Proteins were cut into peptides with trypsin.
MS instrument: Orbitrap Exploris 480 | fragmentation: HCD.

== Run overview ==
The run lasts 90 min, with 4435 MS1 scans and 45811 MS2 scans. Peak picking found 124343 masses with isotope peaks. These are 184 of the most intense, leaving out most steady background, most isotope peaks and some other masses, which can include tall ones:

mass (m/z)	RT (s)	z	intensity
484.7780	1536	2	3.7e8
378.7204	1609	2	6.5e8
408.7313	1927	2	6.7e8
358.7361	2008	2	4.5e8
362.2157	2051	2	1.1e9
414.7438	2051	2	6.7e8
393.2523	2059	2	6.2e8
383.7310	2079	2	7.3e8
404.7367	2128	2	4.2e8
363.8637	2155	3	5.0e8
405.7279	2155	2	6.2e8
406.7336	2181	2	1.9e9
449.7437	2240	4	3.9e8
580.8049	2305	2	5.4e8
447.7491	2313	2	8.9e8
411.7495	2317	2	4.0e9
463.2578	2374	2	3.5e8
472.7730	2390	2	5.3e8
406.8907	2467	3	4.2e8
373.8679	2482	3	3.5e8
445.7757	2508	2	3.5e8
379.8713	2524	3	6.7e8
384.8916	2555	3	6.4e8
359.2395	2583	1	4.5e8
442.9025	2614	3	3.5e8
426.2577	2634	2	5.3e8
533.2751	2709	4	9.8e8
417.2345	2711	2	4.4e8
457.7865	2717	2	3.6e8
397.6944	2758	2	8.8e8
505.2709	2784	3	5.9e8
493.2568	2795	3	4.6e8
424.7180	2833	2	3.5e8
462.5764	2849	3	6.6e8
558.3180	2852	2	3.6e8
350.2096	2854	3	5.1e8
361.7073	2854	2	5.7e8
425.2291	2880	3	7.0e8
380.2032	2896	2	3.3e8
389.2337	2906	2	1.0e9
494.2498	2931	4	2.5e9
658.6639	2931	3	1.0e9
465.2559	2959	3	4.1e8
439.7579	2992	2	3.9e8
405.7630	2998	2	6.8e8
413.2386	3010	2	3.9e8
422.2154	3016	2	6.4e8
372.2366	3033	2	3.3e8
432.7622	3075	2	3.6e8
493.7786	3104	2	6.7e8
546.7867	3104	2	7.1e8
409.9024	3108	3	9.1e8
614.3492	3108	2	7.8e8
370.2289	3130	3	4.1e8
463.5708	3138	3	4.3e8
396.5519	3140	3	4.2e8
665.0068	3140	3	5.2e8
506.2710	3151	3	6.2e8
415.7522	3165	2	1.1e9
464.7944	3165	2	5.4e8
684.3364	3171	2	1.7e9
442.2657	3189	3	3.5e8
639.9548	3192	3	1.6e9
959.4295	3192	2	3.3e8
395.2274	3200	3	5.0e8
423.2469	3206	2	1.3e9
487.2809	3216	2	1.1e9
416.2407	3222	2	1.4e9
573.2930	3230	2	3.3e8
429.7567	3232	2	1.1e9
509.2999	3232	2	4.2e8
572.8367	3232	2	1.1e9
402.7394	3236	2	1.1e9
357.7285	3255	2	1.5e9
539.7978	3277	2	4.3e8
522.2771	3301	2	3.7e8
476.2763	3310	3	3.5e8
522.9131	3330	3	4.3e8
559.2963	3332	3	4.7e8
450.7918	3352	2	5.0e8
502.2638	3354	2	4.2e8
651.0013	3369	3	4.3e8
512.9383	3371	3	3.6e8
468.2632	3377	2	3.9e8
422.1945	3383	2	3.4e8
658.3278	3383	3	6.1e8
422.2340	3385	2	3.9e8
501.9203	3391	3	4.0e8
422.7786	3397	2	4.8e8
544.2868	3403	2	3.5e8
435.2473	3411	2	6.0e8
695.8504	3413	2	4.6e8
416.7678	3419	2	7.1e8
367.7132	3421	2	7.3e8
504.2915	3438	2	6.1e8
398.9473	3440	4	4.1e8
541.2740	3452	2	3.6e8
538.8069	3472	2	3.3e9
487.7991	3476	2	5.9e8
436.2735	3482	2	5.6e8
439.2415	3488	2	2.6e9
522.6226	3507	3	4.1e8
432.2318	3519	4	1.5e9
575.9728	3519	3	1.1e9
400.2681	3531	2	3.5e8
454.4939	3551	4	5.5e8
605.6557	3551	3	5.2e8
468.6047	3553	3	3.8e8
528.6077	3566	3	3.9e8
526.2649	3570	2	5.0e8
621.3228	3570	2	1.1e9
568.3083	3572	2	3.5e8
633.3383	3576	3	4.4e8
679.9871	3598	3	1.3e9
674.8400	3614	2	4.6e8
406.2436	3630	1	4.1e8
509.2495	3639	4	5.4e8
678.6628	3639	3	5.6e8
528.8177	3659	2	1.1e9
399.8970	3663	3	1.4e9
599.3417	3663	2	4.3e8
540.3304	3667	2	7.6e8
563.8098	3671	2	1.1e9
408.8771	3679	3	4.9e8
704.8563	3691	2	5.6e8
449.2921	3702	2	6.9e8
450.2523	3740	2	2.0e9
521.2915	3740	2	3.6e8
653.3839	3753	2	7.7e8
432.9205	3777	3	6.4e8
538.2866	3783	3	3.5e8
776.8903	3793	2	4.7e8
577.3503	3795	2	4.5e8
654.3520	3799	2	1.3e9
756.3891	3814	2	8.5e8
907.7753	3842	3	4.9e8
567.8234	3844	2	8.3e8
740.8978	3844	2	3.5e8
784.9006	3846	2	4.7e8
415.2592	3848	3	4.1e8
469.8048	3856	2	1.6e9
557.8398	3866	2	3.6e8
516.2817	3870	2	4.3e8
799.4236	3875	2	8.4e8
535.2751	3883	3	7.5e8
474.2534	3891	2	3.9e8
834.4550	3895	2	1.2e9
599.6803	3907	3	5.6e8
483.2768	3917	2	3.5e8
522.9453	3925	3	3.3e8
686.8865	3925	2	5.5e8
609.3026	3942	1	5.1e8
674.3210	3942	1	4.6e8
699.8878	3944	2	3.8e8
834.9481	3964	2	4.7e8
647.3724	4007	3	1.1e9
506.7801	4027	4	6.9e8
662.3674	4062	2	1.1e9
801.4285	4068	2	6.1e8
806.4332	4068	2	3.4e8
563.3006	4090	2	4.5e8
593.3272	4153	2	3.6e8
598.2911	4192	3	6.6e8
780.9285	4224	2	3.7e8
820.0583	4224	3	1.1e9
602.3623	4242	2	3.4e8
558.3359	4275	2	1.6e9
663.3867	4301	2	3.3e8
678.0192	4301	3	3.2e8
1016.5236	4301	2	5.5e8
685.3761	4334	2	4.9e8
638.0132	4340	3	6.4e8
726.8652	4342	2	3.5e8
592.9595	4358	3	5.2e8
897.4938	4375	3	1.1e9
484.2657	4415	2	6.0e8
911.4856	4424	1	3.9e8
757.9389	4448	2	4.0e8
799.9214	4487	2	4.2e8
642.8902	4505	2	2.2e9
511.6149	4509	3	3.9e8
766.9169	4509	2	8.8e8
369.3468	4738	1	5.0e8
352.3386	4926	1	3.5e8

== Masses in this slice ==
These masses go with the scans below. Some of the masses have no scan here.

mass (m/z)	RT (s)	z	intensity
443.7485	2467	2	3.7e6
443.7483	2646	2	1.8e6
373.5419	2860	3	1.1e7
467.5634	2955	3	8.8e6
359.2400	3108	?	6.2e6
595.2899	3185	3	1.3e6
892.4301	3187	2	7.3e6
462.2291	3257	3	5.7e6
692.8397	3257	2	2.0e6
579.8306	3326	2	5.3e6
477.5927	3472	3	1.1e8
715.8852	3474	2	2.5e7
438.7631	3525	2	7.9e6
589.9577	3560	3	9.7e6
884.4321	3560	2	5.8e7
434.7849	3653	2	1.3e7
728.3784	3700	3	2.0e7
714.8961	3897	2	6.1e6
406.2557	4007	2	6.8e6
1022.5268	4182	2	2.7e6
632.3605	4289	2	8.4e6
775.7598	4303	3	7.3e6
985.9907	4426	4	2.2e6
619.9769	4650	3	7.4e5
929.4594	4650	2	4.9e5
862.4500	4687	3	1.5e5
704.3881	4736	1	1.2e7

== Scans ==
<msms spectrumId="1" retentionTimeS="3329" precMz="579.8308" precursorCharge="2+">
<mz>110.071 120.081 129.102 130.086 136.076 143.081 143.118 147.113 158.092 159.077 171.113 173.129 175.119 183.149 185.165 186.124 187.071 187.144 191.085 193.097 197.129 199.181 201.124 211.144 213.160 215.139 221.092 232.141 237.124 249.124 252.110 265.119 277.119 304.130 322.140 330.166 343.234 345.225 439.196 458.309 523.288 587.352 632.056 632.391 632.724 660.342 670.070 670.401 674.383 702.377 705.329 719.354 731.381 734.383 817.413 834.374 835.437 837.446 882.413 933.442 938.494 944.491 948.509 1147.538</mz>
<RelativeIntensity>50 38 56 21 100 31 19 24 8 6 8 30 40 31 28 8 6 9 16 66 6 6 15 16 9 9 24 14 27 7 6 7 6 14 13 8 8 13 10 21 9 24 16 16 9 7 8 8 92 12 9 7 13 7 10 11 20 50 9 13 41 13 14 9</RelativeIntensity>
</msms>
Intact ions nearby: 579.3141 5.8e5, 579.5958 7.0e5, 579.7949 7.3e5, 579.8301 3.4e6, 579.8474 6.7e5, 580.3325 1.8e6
Fragment matches: y1-H2O at 129.102 | y1-NH3 at 130.086 | immonium Y at 136.076 | y1 at 147.113 | a2 at 183.149 | b2 at 211.144 | y3 at 343.234 | y9++ at 523.288 | a6 at 674.383 | b6 at 702.377 | y6 at 734.383 | y7 at 835.437 | y8 at 948.509
Matches:
* LPLTNYNPVK (confidence 0.99)

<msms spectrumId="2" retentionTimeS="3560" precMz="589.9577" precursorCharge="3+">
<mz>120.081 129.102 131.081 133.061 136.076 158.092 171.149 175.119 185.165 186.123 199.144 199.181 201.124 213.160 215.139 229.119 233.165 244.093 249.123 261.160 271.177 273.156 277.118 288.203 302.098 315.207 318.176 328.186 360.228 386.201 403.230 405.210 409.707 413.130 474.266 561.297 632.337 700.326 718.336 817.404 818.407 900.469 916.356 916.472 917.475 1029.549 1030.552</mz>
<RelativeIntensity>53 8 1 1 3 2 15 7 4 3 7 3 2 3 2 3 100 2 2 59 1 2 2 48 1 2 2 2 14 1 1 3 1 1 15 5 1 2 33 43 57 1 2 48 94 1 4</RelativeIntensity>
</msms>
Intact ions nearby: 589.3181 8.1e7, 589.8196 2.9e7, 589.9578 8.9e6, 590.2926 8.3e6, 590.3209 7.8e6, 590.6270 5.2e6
Fragment matches: immonium F at 120.081 | y2++ at 131.081 | y1 at 133.061 | a2 at 199.181 | int(SGK) at 273.156 | y3 at 318.176 | y4 at 405.210 | y6 at 561.297 | y7 at 632.337 | b16++ at 818.407
Matches:
* ILNEMATFESAGVSGKN (confidence 0.90)
Probably mixed in: FIVVEDADLR [z=2] - y1 at 175.119 | b2 at 261.160 | y2 at 288.203 | b3 at 360.228 | y3 at 403.230 | y4 at 474.266 | y6 at 718.336 | y7 at 817.404 | y8 at 916.472

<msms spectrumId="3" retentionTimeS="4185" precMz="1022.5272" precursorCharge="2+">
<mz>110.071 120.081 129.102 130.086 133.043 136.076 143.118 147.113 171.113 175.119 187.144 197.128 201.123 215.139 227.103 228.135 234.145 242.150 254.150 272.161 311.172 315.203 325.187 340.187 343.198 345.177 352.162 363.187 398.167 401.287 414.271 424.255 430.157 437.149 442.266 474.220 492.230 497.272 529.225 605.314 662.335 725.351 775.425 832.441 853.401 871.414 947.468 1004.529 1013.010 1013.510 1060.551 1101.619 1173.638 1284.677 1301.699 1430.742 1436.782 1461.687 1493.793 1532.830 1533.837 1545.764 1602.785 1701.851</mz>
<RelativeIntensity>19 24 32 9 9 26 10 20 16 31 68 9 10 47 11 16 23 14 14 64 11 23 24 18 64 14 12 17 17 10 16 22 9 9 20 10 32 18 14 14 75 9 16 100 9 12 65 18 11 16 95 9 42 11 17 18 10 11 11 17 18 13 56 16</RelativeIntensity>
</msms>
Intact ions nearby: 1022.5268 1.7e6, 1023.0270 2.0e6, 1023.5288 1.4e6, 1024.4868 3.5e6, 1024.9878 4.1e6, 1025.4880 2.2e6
Fragment matches: y1-H2O at 129.102 | y1-NH3 at 130.086 | int(LG-CO) at 143.118 | y1 at 147.113 | int(LG) at 171.113 | a2 at 187.144 | b2-H2O at 197.128 | b2 at 215.139 | int(GAV) at 228.135 | y2 at 234.145 | int(QI) at 242.150 | b3-H2O at 254.150 | b3 at 272.161 | a4 at 315.203 | b4-H2O at 325.187 | b4 at 343.198 | y3-H2O at 345.177 | y3 at 363.187 | a5 at 414.271 | b5-H2O at 424.255 | int(GDEQ) at 430.157 | b5 at 442.266 | y4-H2O at 474.220 | y4 at 492.230 | y5 at 605.314 | y6 at 662.335 | b8-H2O at 725.351 | y7 at 775.425 | y8 at 832.441 | b9-H2O at 853.401 | b9 at 871.414 | y9 at 947.468 | y10 at 1060.551 | y11 at 1173.638 | y12-NH3 at 1284.677 | y12 at 1301.699 | y13 at 1430.742 | y14 at 1545.764 | y15 at 1602.785 | y16 at 1701.851
Matches:
* TLGAVGDEQILDGLGLEESK (confidence 0.99)

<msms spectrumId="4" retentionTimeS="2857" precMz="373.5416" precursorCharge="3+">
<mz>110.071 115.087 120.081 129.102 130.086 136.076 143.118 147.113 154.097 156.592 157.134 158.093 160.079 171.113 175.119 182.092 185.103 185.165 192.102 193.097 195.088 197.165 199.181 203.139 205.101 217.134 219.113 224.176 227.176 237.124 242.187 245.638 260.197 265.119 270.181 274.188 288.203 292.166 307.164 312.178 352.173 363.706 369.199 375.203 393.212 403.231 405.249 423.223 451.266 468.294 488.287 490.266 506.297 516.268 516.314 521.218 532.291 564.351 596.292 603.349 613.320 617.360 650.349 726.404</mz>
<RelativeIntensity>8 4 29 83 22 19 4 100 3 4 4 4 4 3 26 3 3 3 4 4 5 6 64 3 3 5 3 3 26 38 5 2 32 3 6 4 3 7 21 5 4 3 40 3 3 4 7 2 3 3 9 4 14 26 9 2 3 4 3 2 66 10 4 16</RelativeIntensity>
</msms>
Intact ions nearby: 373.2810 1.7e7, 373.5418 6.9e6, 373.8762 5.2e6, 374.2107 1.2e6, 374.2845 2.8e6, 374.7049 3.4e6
Fragment matches: immonium H at 110.071 | immonium F at 120.081 | immonium Y at 136.076 | y2++ at 156.592 | y1-NH3 at 158.093 | y1 at 175.119 | y3++ at 185.103 | int(GH) at 195.088 | a2 at 237.124 | int(KL) at 242.187 | b2 at 265.119 | int(YK) at 292.166 | y5++ at 307.164 | y2 at 312.178 | y3-NH3 at 352.173 | y6++ at 363.706 | y3 at 369.199 | b3-H2O at 375.203 | b3 at 393.212 | int(YKL) at 405.249 | b4-H2O at 488.287 | b4 at 506.297 | y4 at 516.268 | y5-NH3 at 596.292 | b5 at 603.349 | y5 at 613.320 | y6 at 726.404
Matches:
* TYKLPFGHR (confidence 0.99)

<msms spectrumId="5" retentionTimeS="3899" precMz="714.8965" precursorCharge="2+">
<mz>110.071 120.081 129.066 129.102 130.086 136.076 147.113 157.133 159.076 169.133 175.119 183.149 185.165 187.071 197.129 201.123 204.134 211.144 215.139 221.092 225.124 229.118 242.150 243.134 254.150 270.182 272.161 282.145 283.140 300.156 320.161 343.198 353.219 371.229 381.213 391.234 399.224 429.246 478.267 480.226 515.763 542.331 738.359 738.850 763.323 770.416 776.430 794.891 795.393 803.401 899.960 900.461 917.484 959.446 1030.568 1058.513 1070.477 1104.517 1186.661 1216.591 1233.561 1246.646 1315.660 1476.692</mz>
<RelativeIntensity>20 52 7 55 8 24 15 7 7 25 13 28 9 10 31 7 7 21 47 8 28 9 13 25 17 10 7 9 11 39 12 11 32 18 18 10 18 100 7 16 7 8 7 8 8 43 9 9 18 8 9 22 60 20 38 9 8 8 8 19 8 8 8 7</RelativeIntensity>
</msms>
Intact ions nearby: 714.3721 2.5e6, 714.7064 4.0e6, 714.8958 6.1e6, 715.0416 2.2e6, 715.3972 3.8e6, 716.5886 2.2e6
Fragment matches: immonium F at 120.081 | y1-H2O at 129.102 | y1-NH3 at 130.086 | y1 at 147.113 | int(LP-CO) at 183.149 | int(LP) at 211.144 | a2 at 215.139 | b2-H2O at 225.124 | b2 at 243.134 | int(LGV) at 270.182 | a3 at 272.161 | b3-H2O at 282.145 | int(PGQ) at 283.140 | b3 at 300.156 | a4 at 371.229 | b4-H2O at 381.213 | b4 at 399.224 | y4 at 429.246 | y5 at 542.331 | y8 at 770.416 | y9-NH3 at 900.461 | y9 at 917.484 | y10 at 1030.568 | y12 at 1186.661
Matches:
* ELGVIFGGNLPGQK (confidence 0.99)
Probably mixed in: AGLTPILC(+57.02)VGENLANREEGK [z=3] - b2 at 129.066 | y2 at 204.134 | b3 at 242.150 | b4 at 343.198 | y7 at 803.401 | y11 at 1216.591 | y12 at 1315.660

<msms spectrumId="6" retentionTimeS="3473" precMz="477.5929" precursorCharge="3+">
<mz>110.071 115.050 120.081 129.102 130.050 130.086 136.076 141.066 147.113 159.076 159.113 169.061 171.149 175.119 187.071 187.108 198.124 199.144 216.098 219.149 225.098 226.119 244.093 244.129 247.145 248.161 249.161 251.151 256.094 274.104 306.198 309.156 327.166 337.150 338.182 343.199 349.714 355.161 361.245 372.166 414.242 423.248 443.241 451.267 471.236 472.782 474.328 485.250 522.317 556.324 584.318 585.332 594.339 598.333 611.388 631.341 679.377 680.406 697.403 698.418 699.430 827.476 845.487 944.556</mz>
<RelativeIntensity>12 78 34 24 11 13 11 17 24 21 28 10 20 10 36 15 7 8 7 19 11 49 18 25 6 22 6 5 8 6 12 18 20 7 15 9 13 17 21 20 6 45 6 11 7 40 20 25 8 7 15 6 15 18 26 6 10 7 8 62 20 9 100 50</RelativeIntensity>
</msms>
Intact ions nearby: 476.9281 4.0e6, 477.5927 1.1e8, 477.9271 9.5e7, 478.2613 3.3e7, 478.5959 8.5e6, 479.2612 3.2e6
Fragment matches: immonium H at 110.071 | b2 at 115.050 | immonium F at 120.081 | y1-H2O at 129.102 | y1-NH3 at 130.086 | y1 at 147.113 | int(GE-CO) at 159.076 | int(SV-CO) at 159.113 | int(GE-H2O) at 169.061 | int(VV-CO) at 171.149 | int(GE) at 187.071 | int(SV) at 187.108 | int(VV) at 199.144 | a3 at 216.098 | int(VF-CO) at 219.149 | int(SH) at 225.098 | int(GSV-H2O) at 226.119 | b3 at 244.093 | int(GSV) at 244.129 | int(VF) at 247.145 | y2 at 248.161 | int(HI) at 251.151 | int(EGS-H2O) at 256.094 | int(EGS) at 274.104 | y5++ at 306.198 | int(SHI) at 338.182 | int(GSVV) at 343.199 | y6++ at 349.714 | y3 at 361.245 | int(FSH) at 372.166 | y7-H2O++ at 414.242 | y7++ at 423.248 | int(SHIL) at 451.267 | int(VFSH) at 471.236 | y8++ at 472.782 | y4 at 474.328 | int(FSHI) at 485.250 | y9++ at 522.317 | y11-H2O++ at 585.332 | y11++ at 594.339 | y5 at 611.388 | y6-H2O at 680.406 | y6 at 698.418 | y7-H2O at 827.476 | y7 at 845.487 | y8 at 944.556
Matches:
* GGEGSVVFSHILTK (confidence 0.99)

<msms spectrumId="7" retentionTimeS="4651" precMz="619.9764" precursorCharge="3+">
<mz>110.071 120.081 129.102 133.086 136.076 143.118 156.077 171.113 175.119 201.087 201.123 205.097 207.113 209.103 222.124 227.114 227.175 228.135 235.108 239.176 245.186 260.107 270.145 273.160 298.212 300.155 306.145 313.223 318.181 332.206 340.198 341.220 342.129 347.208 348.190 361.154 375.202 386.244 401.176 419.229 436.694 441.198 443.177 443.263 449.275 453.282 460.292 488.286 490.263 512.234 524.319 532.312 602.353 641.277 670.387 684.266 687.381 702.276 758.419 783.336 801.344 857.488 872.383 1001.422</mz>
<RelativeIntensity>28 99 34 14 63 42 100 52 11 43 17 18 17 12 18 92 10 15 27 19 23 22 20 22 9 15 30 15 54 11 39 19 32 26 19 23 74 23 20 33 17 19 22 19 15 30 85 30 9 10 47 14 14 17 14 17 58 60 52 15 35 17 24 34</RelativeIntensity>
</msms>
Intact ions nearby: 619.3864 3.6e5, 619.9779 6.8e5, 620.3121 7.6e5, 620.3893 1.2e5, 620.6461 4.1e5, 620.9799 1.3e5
Fragment matches: immonium H at 110.071 | immonium Y at 136.076 | y1 at 156.077 | y2-H2O at 209.103 | y2 at 227.114 | b2 at 260.107 | int(ALI) at 298.212 | int(VAE) at 300.155 | int(AYA) at 306.145 | y3 at 340.198 | int(PED) at 342.129 | int(YAL) at 348.190 | b3 at 361.154 | int(AYAL) at 419.229 | int(PEDV) at 441.198 | int(TPED) at 443.177 | y4 at 453.282 | int(PEDVA) at 512.234 | y5 at 524.319 | int(PEDVAE) at 641.277 | b6-H2O at 684.266 | y6 at 687.381 | b6 at 702.276 | y7 at 758.419 | b7-H2O at 783.336 | b7 at 801.344 | y8 at 857.488 | b8 at 872.383 | b9 at 1001.422
Matches:
* VC(+57.02)TPEDVAEVAYALIAH (confidence 0.99)

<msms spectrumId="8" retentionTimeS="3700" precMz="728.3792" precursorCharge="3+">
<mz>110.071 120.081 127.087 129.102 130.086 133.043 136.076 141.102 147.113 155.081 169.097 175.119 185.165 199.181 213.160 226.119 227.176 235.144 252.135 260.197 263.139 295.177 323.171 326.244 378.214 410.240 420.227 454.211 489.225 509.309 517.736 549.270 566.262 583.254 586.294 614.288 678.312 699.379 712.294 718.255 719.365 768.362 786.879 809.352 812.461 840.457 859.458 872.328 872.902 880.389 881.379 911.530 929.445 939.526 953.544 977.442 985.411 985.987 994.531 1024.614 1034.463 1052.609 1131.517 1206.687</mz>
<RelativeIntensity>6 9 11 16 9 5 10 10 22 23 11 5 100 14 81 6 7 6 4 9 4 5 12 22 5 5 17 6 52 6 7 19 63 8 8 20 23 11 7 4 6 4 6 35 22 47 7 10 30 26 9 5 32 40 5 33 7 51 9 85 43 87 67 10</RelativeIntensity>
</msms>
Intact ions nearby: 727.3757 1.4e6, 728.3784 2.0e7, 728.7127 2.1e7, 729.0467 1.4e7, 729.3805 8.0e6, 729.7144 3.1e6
Fragment matches: int(PG-CO) at 127.087 | y1-H2O at 129.102 | y1-NH3 at 130.086 | immonium C(cam) at 133.043 | int(PA-CO) at 141.102 | y1 at 147.113 | int(PG) at 155.081 | int(PA) at 169.097 | a2 at 185.165 | int(II-CO) at 199.181 | b2 at 213.160 | int(GPA) at 226.119 | int(II) at 227.176 | int(PGP) at 252.135 | y2 at 260.197 | int(PGPA) at 323.171 | b3 at 326.244 | y3 at 420.227 | int(PGPAM) at 454.211 | y8++ at 489.225 | y9++ at 517.736 | y4 at 549.270 | y10++ at 566.262 | int(PGPAME) at 583.254 | y11-NH3++ at 614.288 | y5 at 678.312 | int(PAMEEC(+57.02)) at 718.255 | y14++ at 786.879 | y6 at 809.352 | y16++ at 872.902 | y7 at 880.389 | a9 at 911.530 | y17++ at 929.445 | b9 at 939.526 | y8 at 977.442 | y18++ at 985.987 | a10 at 1024.614 | y9 at 1034.463 | b10 at 1052.609 | y10 at 1131.517 | b12 at 1206.687
Matches:
* VIIIGDRDGIPGPAMEEC(+57.02)IK (confidence 0.99)

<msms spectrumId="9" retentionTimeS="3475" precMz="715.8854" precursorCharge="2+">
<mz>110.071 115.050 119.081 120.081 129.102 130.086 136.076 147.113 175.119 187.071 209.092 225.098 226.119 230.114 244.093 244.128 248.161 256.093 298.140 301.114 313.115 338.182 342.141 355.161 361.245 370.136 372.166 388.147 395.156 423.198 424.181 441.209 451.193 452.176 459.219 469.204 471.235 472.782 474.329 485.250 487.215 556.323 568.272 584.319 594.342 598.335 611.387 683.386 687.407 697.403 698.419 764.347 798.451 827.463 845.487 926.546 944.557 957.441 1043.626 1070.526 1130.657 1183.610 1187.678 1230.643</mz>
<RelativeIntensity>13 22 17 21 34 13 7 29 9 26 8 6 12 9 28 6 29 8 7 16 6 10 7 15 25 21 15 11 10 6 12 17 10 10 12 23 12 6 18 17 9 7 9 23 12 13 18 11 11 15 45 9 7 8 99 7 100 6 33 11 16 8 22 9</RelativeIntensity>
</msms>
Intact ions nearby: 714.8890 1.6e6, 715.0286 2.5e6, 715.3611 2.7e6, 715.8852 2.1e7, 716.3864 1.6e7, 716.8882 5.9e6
The same neutral mass as scan 6, at another charge and at about the same time. Shared peaks include scan 6's y3, y4, y5, y6, y7, y8, y8++ and y11++.
Fragment matches: immonium H at 110.071 | b2 at 115.050 | immonium F at 120.081 | y1-H2O at 129.102 | y1-NH3 at 130.086 | y1 at 147.113 | int(GE) at 187.071 | int(SH) at 225.098 | int(GSV-H2O) at 226.119 | b3 at 244.093 | int(GSV) at 244.128 | y2 at 248.161 | b4 at 301.114 | int(SHI) at 338.182 | y3 at 361.245 | b5-H2O at 370.136 | int(FSH) at 372.166 | b5 at 388.147 | a6 at 459.219 | b6-H2O at 469.204 | int(VFSH) at 471.235 | y8++ at 472.782 | y4 at 474.329 | int(FSHI) at 485.250 | b6 at 487.215 | b7-H2O at 568.272 | y11++ at 594.342 | y5 at 611.387 | y6 at 698.419 | y7 at 845.487 | y8-H2O at 926.546 | y8 at 944.557 | b10 at 957.441 | y9 at 1043.626 | b11 at 1070.526 | y10 at 1130.657 | b12 at 1183.610 | y11 at 1187.678
Matches:
* GGEGSVVFSHILTK (confidence 0.99)

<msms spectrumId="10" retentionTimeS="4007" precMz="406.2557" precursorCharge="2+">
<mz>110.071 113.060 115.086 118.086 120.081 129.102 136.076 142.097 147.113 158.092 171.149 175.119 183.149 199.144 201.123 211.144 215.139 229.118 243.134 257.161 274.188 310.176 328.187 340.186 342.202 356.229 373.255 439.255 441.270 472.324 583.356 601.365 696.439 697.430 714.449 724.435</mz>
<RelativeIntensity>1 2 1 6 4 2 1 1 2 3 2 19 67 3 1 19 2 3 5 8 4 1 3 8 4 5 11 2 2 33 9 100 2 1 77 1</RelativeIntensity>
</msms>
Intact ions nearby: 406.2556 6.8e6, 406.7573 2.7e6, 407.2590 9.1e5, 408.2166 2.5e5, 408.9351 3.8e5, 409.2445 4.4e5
Fragment matches: y1-NH3 at 158.092 | int(VV-CO) at 171.149 | y1 at 175.119 | a2 at 183.149 | int(VV) at 199.144 | int(EV-CO) at 201.123 | b2 at 211.144 | int(LE-CO) at 215.139 | int(EV) at 229.118 | int(LE) at 243.134 | y2-NH3 at 257.161 | y2 at 274.188 | int(EVV-H2O) at 310.176 | int(EVV) at 328.187 | b3 at 340.186 | int(LEV) at 342.202 | y3-NH3 at 356.229 | y3 at 373.255 | b4 at 439.255 | int(LEVV) at 441.270 | y4 at 472.324 | y5-H2O at 583.356 | y5 at 601.365 | y6-H2O at 696.439 | y6-NH3 at 697.430 | y6 at 714.449
Matches:
* PLEVVVR (confidence 0.99)

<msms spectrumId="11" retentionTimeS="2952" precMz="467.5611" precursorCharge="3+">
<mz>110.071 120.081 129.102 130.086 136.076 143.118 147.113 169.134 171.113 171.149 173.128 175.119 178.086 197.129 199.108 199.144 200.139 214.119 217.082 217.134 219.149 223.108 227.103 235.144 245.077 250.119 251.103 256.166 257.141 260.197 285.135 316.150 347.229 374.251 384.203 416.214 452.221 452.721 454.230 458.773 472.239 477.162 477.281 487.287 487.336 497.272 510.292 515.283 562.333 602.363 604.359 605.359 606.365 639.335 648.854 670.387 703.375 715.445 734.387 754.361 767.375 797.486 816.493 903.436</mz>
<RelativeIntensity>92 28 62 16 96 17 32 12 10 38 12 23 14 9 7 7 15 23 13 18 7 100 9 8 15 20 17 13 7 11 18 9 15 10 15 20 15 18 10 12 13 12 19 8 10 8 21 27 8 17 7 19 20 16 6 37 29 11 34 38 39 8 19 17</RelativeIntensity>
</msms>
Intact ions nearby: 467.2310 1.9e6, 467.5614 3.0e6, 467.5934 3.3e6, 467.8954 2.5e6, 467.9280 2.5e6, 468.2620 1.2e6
Fragment matches: y1-H2O at 129.102 | y1-NH3 at 130.086 | immonium Y at 136.076 | y1 at 147.113 | b2 at 200.139 | y2 at 260.197 | int(TDV) at 316.150 | y3 at 347.229 | b4 at 416.214 | a5 at 487.287 | b5-H2O at 497.272 | y4 at 510.292 | b5 at 515.283 | y5 at 639.335 | y6 at 754.361
Matches:
* AKTDVMDEYSIK with an M+1 precursor (confidence 0.90)

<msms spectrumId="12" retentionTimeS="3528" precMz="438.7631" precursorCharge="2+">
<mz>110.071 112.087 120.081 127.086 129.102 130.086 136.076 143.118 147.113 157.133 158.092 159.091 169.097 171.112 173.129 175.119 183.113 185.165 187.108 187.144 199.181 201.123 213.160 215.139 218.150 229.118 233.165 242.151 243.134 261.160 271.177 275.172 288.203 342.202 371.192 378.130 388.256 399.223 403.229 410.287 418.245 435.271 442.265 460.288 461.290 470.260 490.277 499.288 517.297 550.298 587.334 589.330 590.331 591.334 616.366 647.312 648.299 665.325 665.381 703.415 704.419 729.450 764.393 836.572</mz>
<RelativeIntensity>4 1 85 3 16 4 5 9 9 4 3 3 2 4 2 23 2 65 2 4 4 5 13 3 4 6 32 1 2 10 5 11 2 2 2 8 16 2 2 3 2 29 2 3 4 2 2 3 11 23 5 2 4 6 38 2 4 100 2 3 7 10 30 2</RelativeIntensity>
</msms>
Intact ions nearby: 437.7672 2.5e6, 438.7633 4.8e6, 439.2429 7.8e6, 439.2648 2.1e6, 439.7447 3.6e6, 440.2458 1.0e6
Fragment matches: immonium F at 120.081 | y1-H2O at 129.102 | y1-NH3 at 130.086 | y1 at 147.113 | y2-NH3 at 201.123 | y2 at 218.150 | a2 at 233.165 | int(LGA) at 242.151 | b2 at 261.160 | y3 at 275.172 | int(LVE) at 342.202 | int(ELGA) at 371.192 | y4 at 388.256 | int(VELG) at 399.223 | y5-H2O at 499.288 | y5 at 517.297 | y6 at 616.366 | y7 at 729.450
Matches:
* FLVELGAK (confidence 0.99)

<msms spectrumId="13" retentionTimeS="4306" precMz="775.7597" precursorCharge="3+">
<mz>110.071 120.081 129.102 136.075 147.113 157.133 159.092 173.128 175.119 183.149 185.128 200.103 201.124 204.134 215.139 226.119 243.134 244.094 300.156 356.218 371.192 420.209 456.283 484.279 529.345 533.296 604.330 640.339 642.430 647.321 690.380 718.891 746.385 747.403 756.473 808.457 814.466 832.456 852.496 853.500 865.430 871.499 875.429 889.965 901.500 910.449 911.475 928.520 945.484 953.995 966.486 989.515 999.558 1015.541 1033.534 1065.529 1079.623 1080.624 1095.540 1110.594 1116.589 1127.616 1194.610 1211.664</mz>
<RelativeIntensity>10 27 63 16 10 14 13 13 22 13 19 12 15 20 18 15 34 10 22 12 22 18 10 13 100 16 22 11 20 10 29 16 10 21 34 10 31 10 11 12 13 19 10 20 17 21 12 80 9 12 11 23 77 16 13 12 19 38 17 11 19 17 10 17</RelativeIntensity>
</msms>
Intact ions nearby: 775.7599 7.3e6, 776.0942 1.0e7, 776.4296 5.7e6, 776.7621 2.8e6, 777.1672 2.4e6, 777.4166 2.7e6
Fragment matches: y1-H2O at 129.102 | y1 at 147.113 | a2 at 157.133 | b2 at 185.128 | y2 at 204.134 | b3 at 300.156 | b4 at 371.192 | y4 at 420.209 | a5 at 456.283 | b5 at 484.279 | y5 at 533.296 | y6 at 604.330 | b9-H2O at 808.457 | y8 at 814.466 | y9 at 901.500 | y10 at 1015.541 | y11 at 1116.589
Matches:
* LADALVGSVLAAQTNSPIALTDGK (confidence 0.99)

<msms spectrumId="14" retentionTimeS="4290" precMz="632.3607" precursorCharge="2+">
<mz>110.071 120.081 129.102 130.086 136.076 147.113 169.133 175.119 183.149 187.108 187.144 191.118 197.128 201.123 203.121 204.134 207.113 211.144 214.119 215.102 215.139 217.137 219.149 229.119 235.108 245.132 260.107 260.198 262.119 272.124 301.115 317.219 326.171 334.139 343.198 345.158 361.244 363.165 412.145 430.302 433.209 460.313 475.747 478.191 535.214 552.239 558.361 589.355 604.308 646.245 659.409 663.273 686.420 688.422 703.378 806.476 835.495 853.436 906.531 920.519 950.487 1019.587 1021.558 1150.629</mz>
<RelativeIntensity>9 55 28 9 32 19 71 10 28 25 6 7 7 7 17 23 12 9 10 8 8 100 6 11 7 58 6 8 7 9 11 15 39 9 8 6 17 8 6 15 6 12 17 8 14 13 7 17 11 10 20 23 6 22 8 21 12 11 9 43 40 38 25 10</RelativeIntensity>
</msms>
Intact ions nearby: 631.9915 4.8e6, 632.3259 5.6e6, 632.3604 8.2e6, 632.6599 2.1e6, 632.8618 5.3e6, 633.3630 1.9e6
Fragment matches: immonium F at 120.081 | y1-H2O at 129.102 | y1-NH3 at 130.086 | y1 at 147.113 | y2-NH3 at 187.108 | y2 at 204.134 | a2 at 217.137 | b2 at 245.132 | y3 at 317.219 | int(TQL) at 343.198 | int(MVN) at 345.158 | int(NFT) at 363.165 | y4 at 430.302 | y5 at 558.361 | y6 at 659.409 | y7 at 806.476 | y8 at 920.519 | y9 at 1019.587 | y10 at 1150.629
Matches:
* IMVNFTQLLGK (confidence 0.99)

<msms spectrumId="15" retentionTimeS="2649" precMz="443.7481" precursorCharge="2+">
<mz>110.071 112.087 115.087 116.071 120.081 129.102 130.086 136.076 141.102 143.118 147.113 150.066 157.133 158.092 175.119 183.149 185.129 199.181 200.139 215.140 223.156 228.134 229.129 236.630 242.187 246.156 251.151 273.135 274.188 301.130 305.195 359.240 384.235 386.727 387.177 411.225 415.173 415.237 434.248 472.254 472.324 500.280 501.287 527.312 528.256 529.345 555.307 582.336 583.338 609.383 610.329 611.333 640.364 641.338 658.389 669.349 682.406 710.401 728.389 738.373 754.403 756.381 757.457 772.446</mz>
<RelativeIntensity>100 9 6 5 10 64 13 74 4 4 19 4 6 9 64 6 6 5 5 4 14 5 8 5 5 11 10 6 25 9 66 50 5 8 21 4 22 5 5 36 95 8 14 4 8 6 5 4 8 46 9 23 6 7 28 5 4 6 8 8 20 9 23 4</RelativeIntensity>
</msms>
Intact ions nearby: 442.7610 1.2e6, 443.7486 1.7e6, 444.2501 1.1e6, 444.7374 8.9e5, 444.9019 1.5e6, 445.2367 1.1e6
Fragment matches: immonium H at 110.071 | immonium R-NH3 at 112.087 | immonium Y at 136.076 | int(IA-CO) at 157.133 | y1-NH3 at 158.092 | y1 at 175.119 | int(IA) at 185.129 | int(HI-CO) at 223.156 | y2-NH3 at 229.129 | y2 at 246.156 | int(HI) at 251.151 | int(YH-CO) at 273.135 | int(YH) at 301.130 | y5++ at 305.195 | y3 at 359.240 | y6++ at 386.727 | a4 at 387.177 | b4 at 415.173 | y7++ at 415.237 | y4 at 472.324 | b5 at 528.256 | y5 at 609.383 | b6 at 641.338 | y6 at 772.446
Matches:
* GGYHIIAR (confidence 0.99)

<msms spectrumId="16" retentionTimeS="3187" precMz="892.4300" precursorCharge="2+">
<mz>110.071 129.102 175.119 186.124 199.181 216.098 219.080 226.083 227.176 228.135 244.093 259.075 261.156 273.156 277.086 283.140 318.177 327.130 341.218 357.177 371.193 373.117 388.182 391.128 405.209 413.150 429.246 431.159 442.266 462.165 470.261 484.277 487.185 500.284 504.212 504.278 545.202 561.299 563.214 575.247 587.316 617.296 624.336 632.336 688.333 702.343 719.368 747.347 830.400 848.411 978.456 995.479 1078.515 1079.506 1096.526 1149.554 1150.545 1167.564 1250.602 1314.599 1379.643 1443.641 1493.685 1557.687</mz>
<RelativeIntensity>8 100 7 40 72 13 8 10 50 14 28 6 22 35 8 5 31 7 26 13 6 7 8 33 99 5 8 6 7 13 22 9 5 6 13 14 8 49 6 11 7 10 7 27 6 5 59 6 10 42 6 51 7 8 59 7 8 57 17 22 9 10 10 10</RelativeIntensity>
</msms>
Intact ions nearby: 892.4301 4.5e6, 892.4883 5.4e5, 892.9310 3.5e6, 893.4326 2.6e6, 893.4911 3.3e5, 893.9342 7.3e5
Relative to scan 2, the neutral mass is about 15.99 Da heavier. Recurring here: that scan's y3, y4, y6 and y7.
Fragment matches: int(GK) at 186.124 | a2 at 199.181 | int(SAG) at 216.098 | int(M(+15.99)A) at 219.080 | int(NE-H2O) at 226.083 | b2 at 227.176 | int(LN) at 228.135 | int(NE) at 244.093 | int(EM(+15.99)-H2O) at 259.075 | y2 at 261.156 | int(SGK) at 273.156 | int(EM(+15.99)) at 277.086 | y3 at 318.177 | b3 at 341.218 | int(LNE) at 357.177 | int(NEM(+15.99)-H2O) at 373.117 | y4-NH3 at 388.182 | int(NEM(+15.99)) at 391.128 | y4 at 405.209 | a4 at 442.266 | int(NEM(+15.99)A) at 462.165 | b4 at 470.261 | int(LNEM(+15.99)) at 504.212 | y5 at 504.278 | y6 at 561.299 | b5 at 617.296 | b6-CH4SO at 624.336 | y7 at 632.336 | b6 at 688.333 | y8-NH3 at 702.343 | y8 at 719.368 | y9-H2O at 830.400 | y9 at 848.411 | y10-NH3 at 978.456 | y10 at 995.479 | y11-H2O at 1078.515 | y11-NH3 at 1079.506 | y11 at 1096.526 | y12-H2O at 1149.554 | y12-NH3 at 1150.545 | y12 at 1167.564 | y13-CH4SO at 1250.602 | y13 at 1314.599 | b13 at 1379.643 | y14 at 1443.641 | y15-CH4SO at 1493.685 | y15 at 1557.687
Matches:
* ILNEM(+15.99)ATFESAGVSGKN (confidence 0.99)

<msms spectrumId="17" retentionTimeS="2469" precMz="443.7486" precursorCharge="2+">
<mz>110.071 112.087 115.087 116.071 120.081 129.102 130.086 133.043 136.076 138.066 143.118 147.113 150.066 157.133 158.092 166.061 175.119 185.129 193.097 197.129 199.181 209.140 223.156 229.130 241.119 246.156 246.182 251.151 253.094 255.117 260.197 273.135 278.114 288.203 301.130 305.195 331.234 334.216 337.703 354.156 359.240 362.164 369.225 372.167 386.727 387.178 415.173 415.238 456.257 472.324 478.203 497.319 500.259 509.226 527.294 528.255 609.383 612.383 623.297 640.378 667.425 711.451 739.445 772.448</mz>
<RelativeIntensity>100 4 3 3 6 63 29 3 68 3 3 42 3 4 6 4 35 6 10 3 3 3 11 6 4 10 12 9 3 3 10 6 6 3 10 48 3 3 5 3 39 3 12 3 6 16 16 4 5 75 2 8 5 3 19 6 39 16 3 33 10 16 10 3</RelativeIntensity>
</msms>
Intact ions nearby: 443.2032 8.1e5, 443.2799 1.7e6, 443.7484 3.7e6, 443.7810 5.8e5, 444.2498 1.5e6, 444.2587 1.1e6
The same precursor as scan 15, but 3 min earlier. The peaks in common include scan 15's y2, y3, y4, y5, y5++, y6, y6++ and y7++.
Fragment matches: immonium H at 110.071 | immonium R-NH3 at 112.087 | immonium Y at 136.076 | int(IA-CO) at 157.133 | y1-NH3 at 158.092 | y1 at 175.119 | int(IA) at 185.129 | int(HI-CO) at 223.156 | y2-NH3 at 229.130 | y2 at 246.156 | int(HI) at 251.151 | int(YH-CO) at 273.135 | b3 at 278.114 | int(YH) at 301.130 | y5++ at 305.195 | y3 at 359.240 | y6++ at 386.727 | a4 at 387.178 | b4 at 415.173 | y7++ at 415.238 | y4 at 472.324 | a5 at 500.259 | b5 at 528.255 | y5 at 609.383 | y6 at 772.448
Matches:
* GGYHIIAR (confidence 0.99)

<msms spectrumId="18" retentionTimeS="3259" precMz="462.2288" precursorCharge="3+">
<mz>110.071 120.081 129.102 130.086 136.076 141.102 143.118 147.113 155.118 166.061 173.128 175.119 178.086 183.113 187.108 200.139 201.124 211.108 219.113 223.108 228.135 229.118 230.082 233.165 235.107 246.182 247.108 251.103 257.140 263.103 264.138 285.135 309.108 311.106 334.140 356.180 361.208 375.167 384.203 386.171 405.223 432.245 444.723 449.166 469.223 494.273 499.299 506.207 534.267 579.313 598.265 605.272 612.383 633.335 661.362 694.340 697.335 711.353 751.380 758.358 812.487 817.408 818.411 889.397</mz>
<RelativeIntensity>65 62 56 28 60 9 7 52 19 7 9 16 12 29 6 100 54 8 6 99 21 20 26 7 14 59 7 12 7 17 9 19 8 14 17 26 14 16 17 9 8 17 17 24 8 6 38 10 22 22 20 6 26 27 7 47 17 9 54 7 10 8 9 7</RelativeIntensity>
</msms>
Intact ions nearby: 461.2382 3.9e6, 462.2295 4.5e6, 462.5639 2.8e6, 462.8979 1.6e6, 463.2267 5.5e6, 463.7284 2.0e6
Fragment matches: immonium H at 110.071 | immonium F at 120.081 | y1-H2O at 129.102 | y1-NH3 at 130.086 | immonium Y at 136.076 | y1 at 147.113 | a2 at 223.108 | y2 at 246.182 | b2 at 251.103 | int(PYN) at 375.167 | int(VFH) at 384.203 | y7++ at 444.723 | int(PYNM) at 506.207 | int(PYNMV) at 605.272 | y6 at 751.380
Matches:
* SYVFHPYNMVK (confidence 0.99)

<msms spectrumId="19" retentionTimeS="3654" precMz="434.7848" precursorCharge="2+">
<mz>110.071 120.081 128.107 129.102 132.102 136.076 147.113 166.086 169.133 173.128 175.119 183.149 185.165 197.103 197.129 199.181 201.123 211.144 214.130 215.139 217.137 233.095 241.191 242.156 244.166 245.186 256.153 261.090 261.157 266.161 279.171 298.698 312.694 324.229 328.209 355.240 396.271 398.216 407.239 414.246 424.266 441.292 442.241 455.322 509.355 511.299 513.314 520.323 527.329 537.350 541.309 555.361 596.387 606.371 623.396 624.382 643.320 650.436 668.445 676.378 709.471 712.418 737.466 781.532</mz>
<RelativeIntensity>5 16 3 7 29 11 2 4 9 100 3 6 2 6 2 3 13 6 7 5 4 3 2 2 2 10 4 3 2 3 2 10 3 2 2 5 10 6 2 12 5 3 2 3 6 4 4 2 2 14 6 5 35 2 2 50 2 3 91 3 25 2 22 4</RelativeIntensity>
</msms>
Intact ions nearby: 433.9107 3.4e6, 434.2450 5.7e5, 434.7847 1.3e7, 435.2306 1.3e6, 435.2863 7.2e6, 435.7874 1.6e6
Fragment matches: y1 at 132.102 | a2 at 173.128 | int(PI-CO) at 183.149 | b2 at 201.123 | int(PI) at 211.144 | int(GR) at 214.130 | y2 at 245.186 | b5++ at 256.153 | b6++ at 312.694 | int(PIL) at 324.229 | b4 at 414.246 | int(LGRP) at 424.266 | y4 at 455.322 | b5 at 511.299 | a6 at 596.387 | b6-H2O at 606.371 | b6 at 624.382 | y6 at 668.445 | a7 at 709.471 | b7 at 737.466 | y7 at 781.532
Matches:
* SLGRPILL (confidence 0.98)

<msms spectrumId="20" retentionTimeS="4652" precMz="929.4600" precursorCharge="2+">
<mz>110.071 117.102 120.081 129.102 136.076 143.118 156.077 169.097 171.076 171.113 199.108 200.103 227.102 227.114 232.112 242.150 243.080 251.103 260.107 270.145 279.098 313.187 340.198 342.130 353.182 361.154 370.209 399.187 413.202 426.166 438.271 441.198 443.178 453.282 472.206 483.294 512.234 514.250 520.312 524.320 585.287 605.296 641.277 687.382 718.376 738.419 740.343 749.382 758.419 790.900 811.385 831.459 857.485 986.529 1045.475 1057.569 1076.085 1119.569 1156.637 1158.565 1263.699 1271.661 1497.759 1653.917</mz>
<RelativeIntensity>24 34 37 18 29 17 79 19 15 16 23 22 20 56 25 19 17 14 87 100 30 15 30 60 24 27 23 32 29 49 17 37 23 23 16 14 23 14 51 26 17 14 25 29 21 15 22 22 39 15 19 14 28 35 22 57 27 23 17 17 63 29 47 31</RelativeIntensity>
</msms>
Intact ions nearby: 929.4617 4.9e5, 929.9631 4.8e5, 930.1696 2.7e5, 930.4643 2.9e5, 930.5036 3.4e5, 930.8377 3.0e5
The same neutral mass as scan 7, at another charge and at about the same time. Shared peaks include that scan's y1, y2, y3, y4, y5, y6, y7 and y8.
Fragment matches: immonium H at 110.071 | immonium Y at 136.076 | y1 at 156.077 | y2 at 227.114 | a2 at 232.112 | b2 at 260.107 | y3 at 340.198 | int(PED) at 342.130 | b3 at 361.154 | int(PEDV) at 441.198 | int(TPED) at 443.178 | y4 at 453.282 | int(PEDVA) at 512.234 | y5 at 524.320 | int(PEDVAE) at 641.277 | y6 at 687.382 | y14++ at 749.382 | y7 at 758.419 | y15-H2O++ at 790.900 | y8 at 857.485 | y9 at 986.529 | y10 at 1057.569 | y11 at 1156.637 | y12 at 1271.661 | y14 at 1497.759
Matches:
* VC(+57.02)TPEDVAEVAYALIAH (confidence 0.99)

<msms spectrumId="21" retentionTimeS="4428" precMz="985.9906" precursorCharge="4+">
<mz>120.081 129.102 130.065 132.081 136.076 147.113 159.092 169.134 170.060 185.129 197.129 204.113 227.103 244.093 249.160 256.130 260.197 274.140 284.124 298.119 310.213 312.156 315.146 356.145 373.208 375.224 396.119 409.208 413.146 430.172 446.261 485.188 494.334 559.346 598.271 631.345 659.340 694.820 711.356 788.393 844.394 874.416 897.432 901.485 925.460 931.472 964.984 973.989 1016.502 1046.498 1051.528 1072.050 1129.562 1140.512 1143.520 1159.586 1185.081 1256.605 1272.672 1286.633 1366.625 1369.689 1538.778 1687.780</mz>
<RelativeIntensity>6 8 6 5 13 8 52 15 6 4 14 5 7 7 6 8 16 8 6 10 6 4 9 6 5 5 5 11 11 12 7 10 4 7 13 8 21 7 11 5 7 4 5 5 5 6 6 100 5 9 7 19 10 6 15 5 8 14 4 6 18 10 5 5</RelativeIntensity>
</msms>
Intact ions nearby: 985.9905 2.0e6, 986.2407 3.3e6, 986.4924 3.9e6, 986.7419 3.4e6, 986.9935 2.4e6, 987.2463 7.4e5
Fragment matches: y1-H2O at 129.102 | immonium Y at 136.076 | y1 at 147.113 | immonium W at 159.092 | int(VP-CO) at 169.134 | int(IA) at 185.129 | int(VP) at 197.129 | int(PE) at 227.103 | int(QD) at 244.093 | a2 at 249.160 | y2 at 260.197 | int(GPE) at 284.124 | int(DPV) at 312.156 | int(WQ) at 315.146 | int(PEE) at 356.145 | y3 at 375.224 | int(DPVP) at 409.208 | int(WQD) at 430.172 | y4 at 446.261 | int(PEEE) at 485.188 | y5 at 559.346 | int(PEEEL) at 598.271 | a6 at 631.345 | b6 at 659.340 | int(PEEELI) at 711.356 | y16++ at 925.460 | y8 at 931.472 | y17-H2O++ at 964.984 | y17++ at 973.989 | y9 at 1046.498 | y19++ at 1072.050 | y20++ at 1129.562 | b10 at 1143.520 | y10 at 1159.586 | y21-NH3++ at 1185.081 | b11 at 1256.605 | y11 at 1272.672 | y22++ at 1286.633 | b12 at 1369.689 | y13 at 1538.778
Matches:
* YLGPEVPEEELIWQDPVPPVDHELIDEQDIADLK (confidence 0.99)

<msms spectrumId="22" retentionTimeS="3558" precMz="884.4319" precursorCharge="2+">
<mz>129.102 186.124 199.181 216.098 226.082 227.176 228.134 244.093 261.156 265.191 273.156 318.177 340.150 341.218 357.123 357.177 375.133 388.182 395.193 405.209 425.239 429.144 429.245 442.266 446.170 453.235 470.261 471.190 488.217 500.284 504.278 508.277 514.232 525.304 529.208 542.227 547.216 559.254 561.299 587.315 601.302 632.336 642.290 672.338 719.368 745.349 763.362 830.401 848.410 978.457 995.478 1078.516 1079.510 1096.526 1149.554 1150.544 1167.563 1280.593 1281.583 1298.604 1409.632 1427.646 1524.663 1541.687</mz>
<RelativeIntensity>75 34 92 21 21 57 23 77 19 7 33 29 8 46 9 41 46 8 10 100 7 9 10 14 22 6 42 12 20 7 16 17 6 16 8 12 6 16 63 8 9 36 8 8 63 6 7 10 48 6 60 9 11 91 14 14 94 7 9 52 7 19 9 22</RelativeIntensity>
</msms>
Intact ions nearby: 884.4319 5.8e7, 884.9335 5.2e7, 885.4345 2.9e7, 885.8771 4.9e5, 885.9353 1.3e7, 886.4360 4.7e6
The same neutral mass as scan 2, at another charge and at about the same time. Shared peaks include that scan's y3, y4, y6 and y7.
Fragment matches: int(GK) at 186.124 | a2 at 199.181 | int(SAG) at 216.098 | int(NE-H2O) at 226.082 | b2 at 227.176 | int(LN) at 228.134 | int(NE) at 244.093 | y2 at 261.156 | int(SGK) at 273.156 | y3 at 318.177 | b3 at 341.218 | int(NEM-H2O) at 357.123 | int(LNE) at 357.177 | int(NEM) at 375.133 | y4-NH3 at 388.182 | y4 at 405.209 | a4 at 442.266 | int(NEMA) at 446.170 | b4-NH3 at 453.235 | b4 at 470.261 | int(LNEM) at 488.217 | y5 at 504.278 | y6 at 561.299 | b5 at 601.302 | y7 at 632.336 | b6 at 672.338 | y8 at 719.368 | y9-H2O at 830.401 | y9 at 848.410 | y10-NH3 at 978.457 | y10 at 995.478 | y11-H2O at 1078.516 | y11-NH3 at 1079.510 | y11 at 1096.526 | y12-H2O at 1149.554 | y12-NH3 at 1150.544 | y12 at 1167.563 | y13-H2O at 1280.593 | y13-NH3 at 1281.583 | y13 at 1298.604 | y14-H2O at 1409.632 | y14 at 1427.646 | y15-NH3 at 1524.663 | y15 at 1541.687
Matches:
* ILNEMATFESAGVSGKN (confidence 0.99)

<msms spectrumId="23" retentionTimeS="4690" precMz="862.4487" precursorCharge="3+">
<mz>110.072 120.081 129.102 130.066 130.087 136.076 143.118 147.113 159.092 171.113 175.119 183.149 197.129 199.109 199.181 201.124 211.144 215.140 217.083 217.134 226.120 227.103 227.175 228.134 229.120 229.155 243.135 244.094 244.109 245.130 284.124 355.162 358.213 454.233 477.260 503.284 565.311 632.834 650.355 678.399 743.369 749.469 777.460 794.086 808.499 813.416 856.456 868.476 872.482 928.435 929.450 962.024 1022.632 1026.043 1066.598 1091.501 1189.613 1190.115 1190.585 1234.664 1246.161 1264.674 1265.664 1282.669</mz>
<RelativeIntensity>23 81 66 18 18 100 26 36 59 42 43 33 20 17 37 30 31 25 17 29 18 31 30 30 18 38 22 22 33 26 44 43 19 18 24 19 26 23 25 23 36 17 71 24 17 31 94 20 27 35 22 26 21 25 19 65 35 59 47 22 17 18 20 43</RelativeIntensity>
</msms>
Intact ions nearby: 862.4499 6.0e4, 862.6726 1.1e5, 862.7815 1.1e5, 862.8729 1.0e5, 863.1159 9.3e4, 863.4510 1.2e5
Fragment matches: immonium H at 110.072 | immonium F at 120.081 | y1-H2O at 129.102 | y1-NH3 at 130.087 | immonium Y at 136.076 | y1 at 147.113 | b2 at 201.124 | b4-H2O++ at 217.134 | y4-H2O++ at 243.135 | b8++ at 477.260 | y4 at 503.284 | b11-H2O++ at 632.834 | y5 at 650.355 | b6 at 743.369 | y6 at 813.416 | b7 at 856.456 | y7 at 928.435 | b9 at 1066.598 | y8 at 1091.501 | y9 at 1190.585 | b11-H2O at 1264.674 | b11 at 1282.669
Matches:
* VTLHYELPLSEIVYDYFDQLK (confidence 0.99)

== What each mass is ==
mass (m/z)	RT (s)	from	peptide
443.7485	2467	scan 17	GGYHIIAR
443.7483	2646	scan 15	GGYHIIAR
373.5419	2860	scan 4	TYKLPFGHR
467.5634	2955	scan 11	AKTDVMDEYSIK with an M+1 precursor
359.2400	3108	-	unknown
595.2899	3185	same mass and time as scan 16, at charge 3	ILNEM(+15.99)ATFESAGVSGKN
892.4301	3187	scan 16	ILNEM(+15.99)ATFESAGVSGKN
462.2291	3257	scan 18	SYVFHPYNMVK
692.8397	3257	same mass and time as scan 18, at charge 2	SYVFHPYNMVK
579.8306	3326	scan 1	LPLTNYNPVK
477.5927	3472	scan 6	GGEGSVVFSHILTK
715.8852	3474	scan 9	GGEGSVVFSHILTK
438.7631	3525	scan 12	FLVELGAK
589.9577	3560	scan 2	ILNEMATFESAGVSGKN
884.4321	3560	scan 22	ILNEMATFESAGVSGKN
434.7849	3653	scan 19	SLGRPILL
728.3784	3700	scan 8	VIIIGDRDGIPGPAMEEC(+57.02)IK
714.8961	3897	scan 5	ELGVIFGGNLPGQK
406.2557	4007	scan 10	PLEVVVR
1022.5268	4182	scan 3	TLGAVGDEQILDGLGLEESK
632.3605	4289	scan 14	IMVNFTQLLGK
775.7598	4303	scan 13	LADALVGSVLAAQTNSPIALTDGK
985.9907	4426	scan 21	YLGPEVPEEELIWQDPVPPVDHELIDEQDIADLK
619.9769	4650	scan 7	VC(+57.02)TPEDVAEVAYALIAH
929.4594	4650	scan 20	VC(+57.02)TPEDVAEVAYALIAH
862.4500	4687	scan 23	VTLHYELPLSEIVYDYFDQLK
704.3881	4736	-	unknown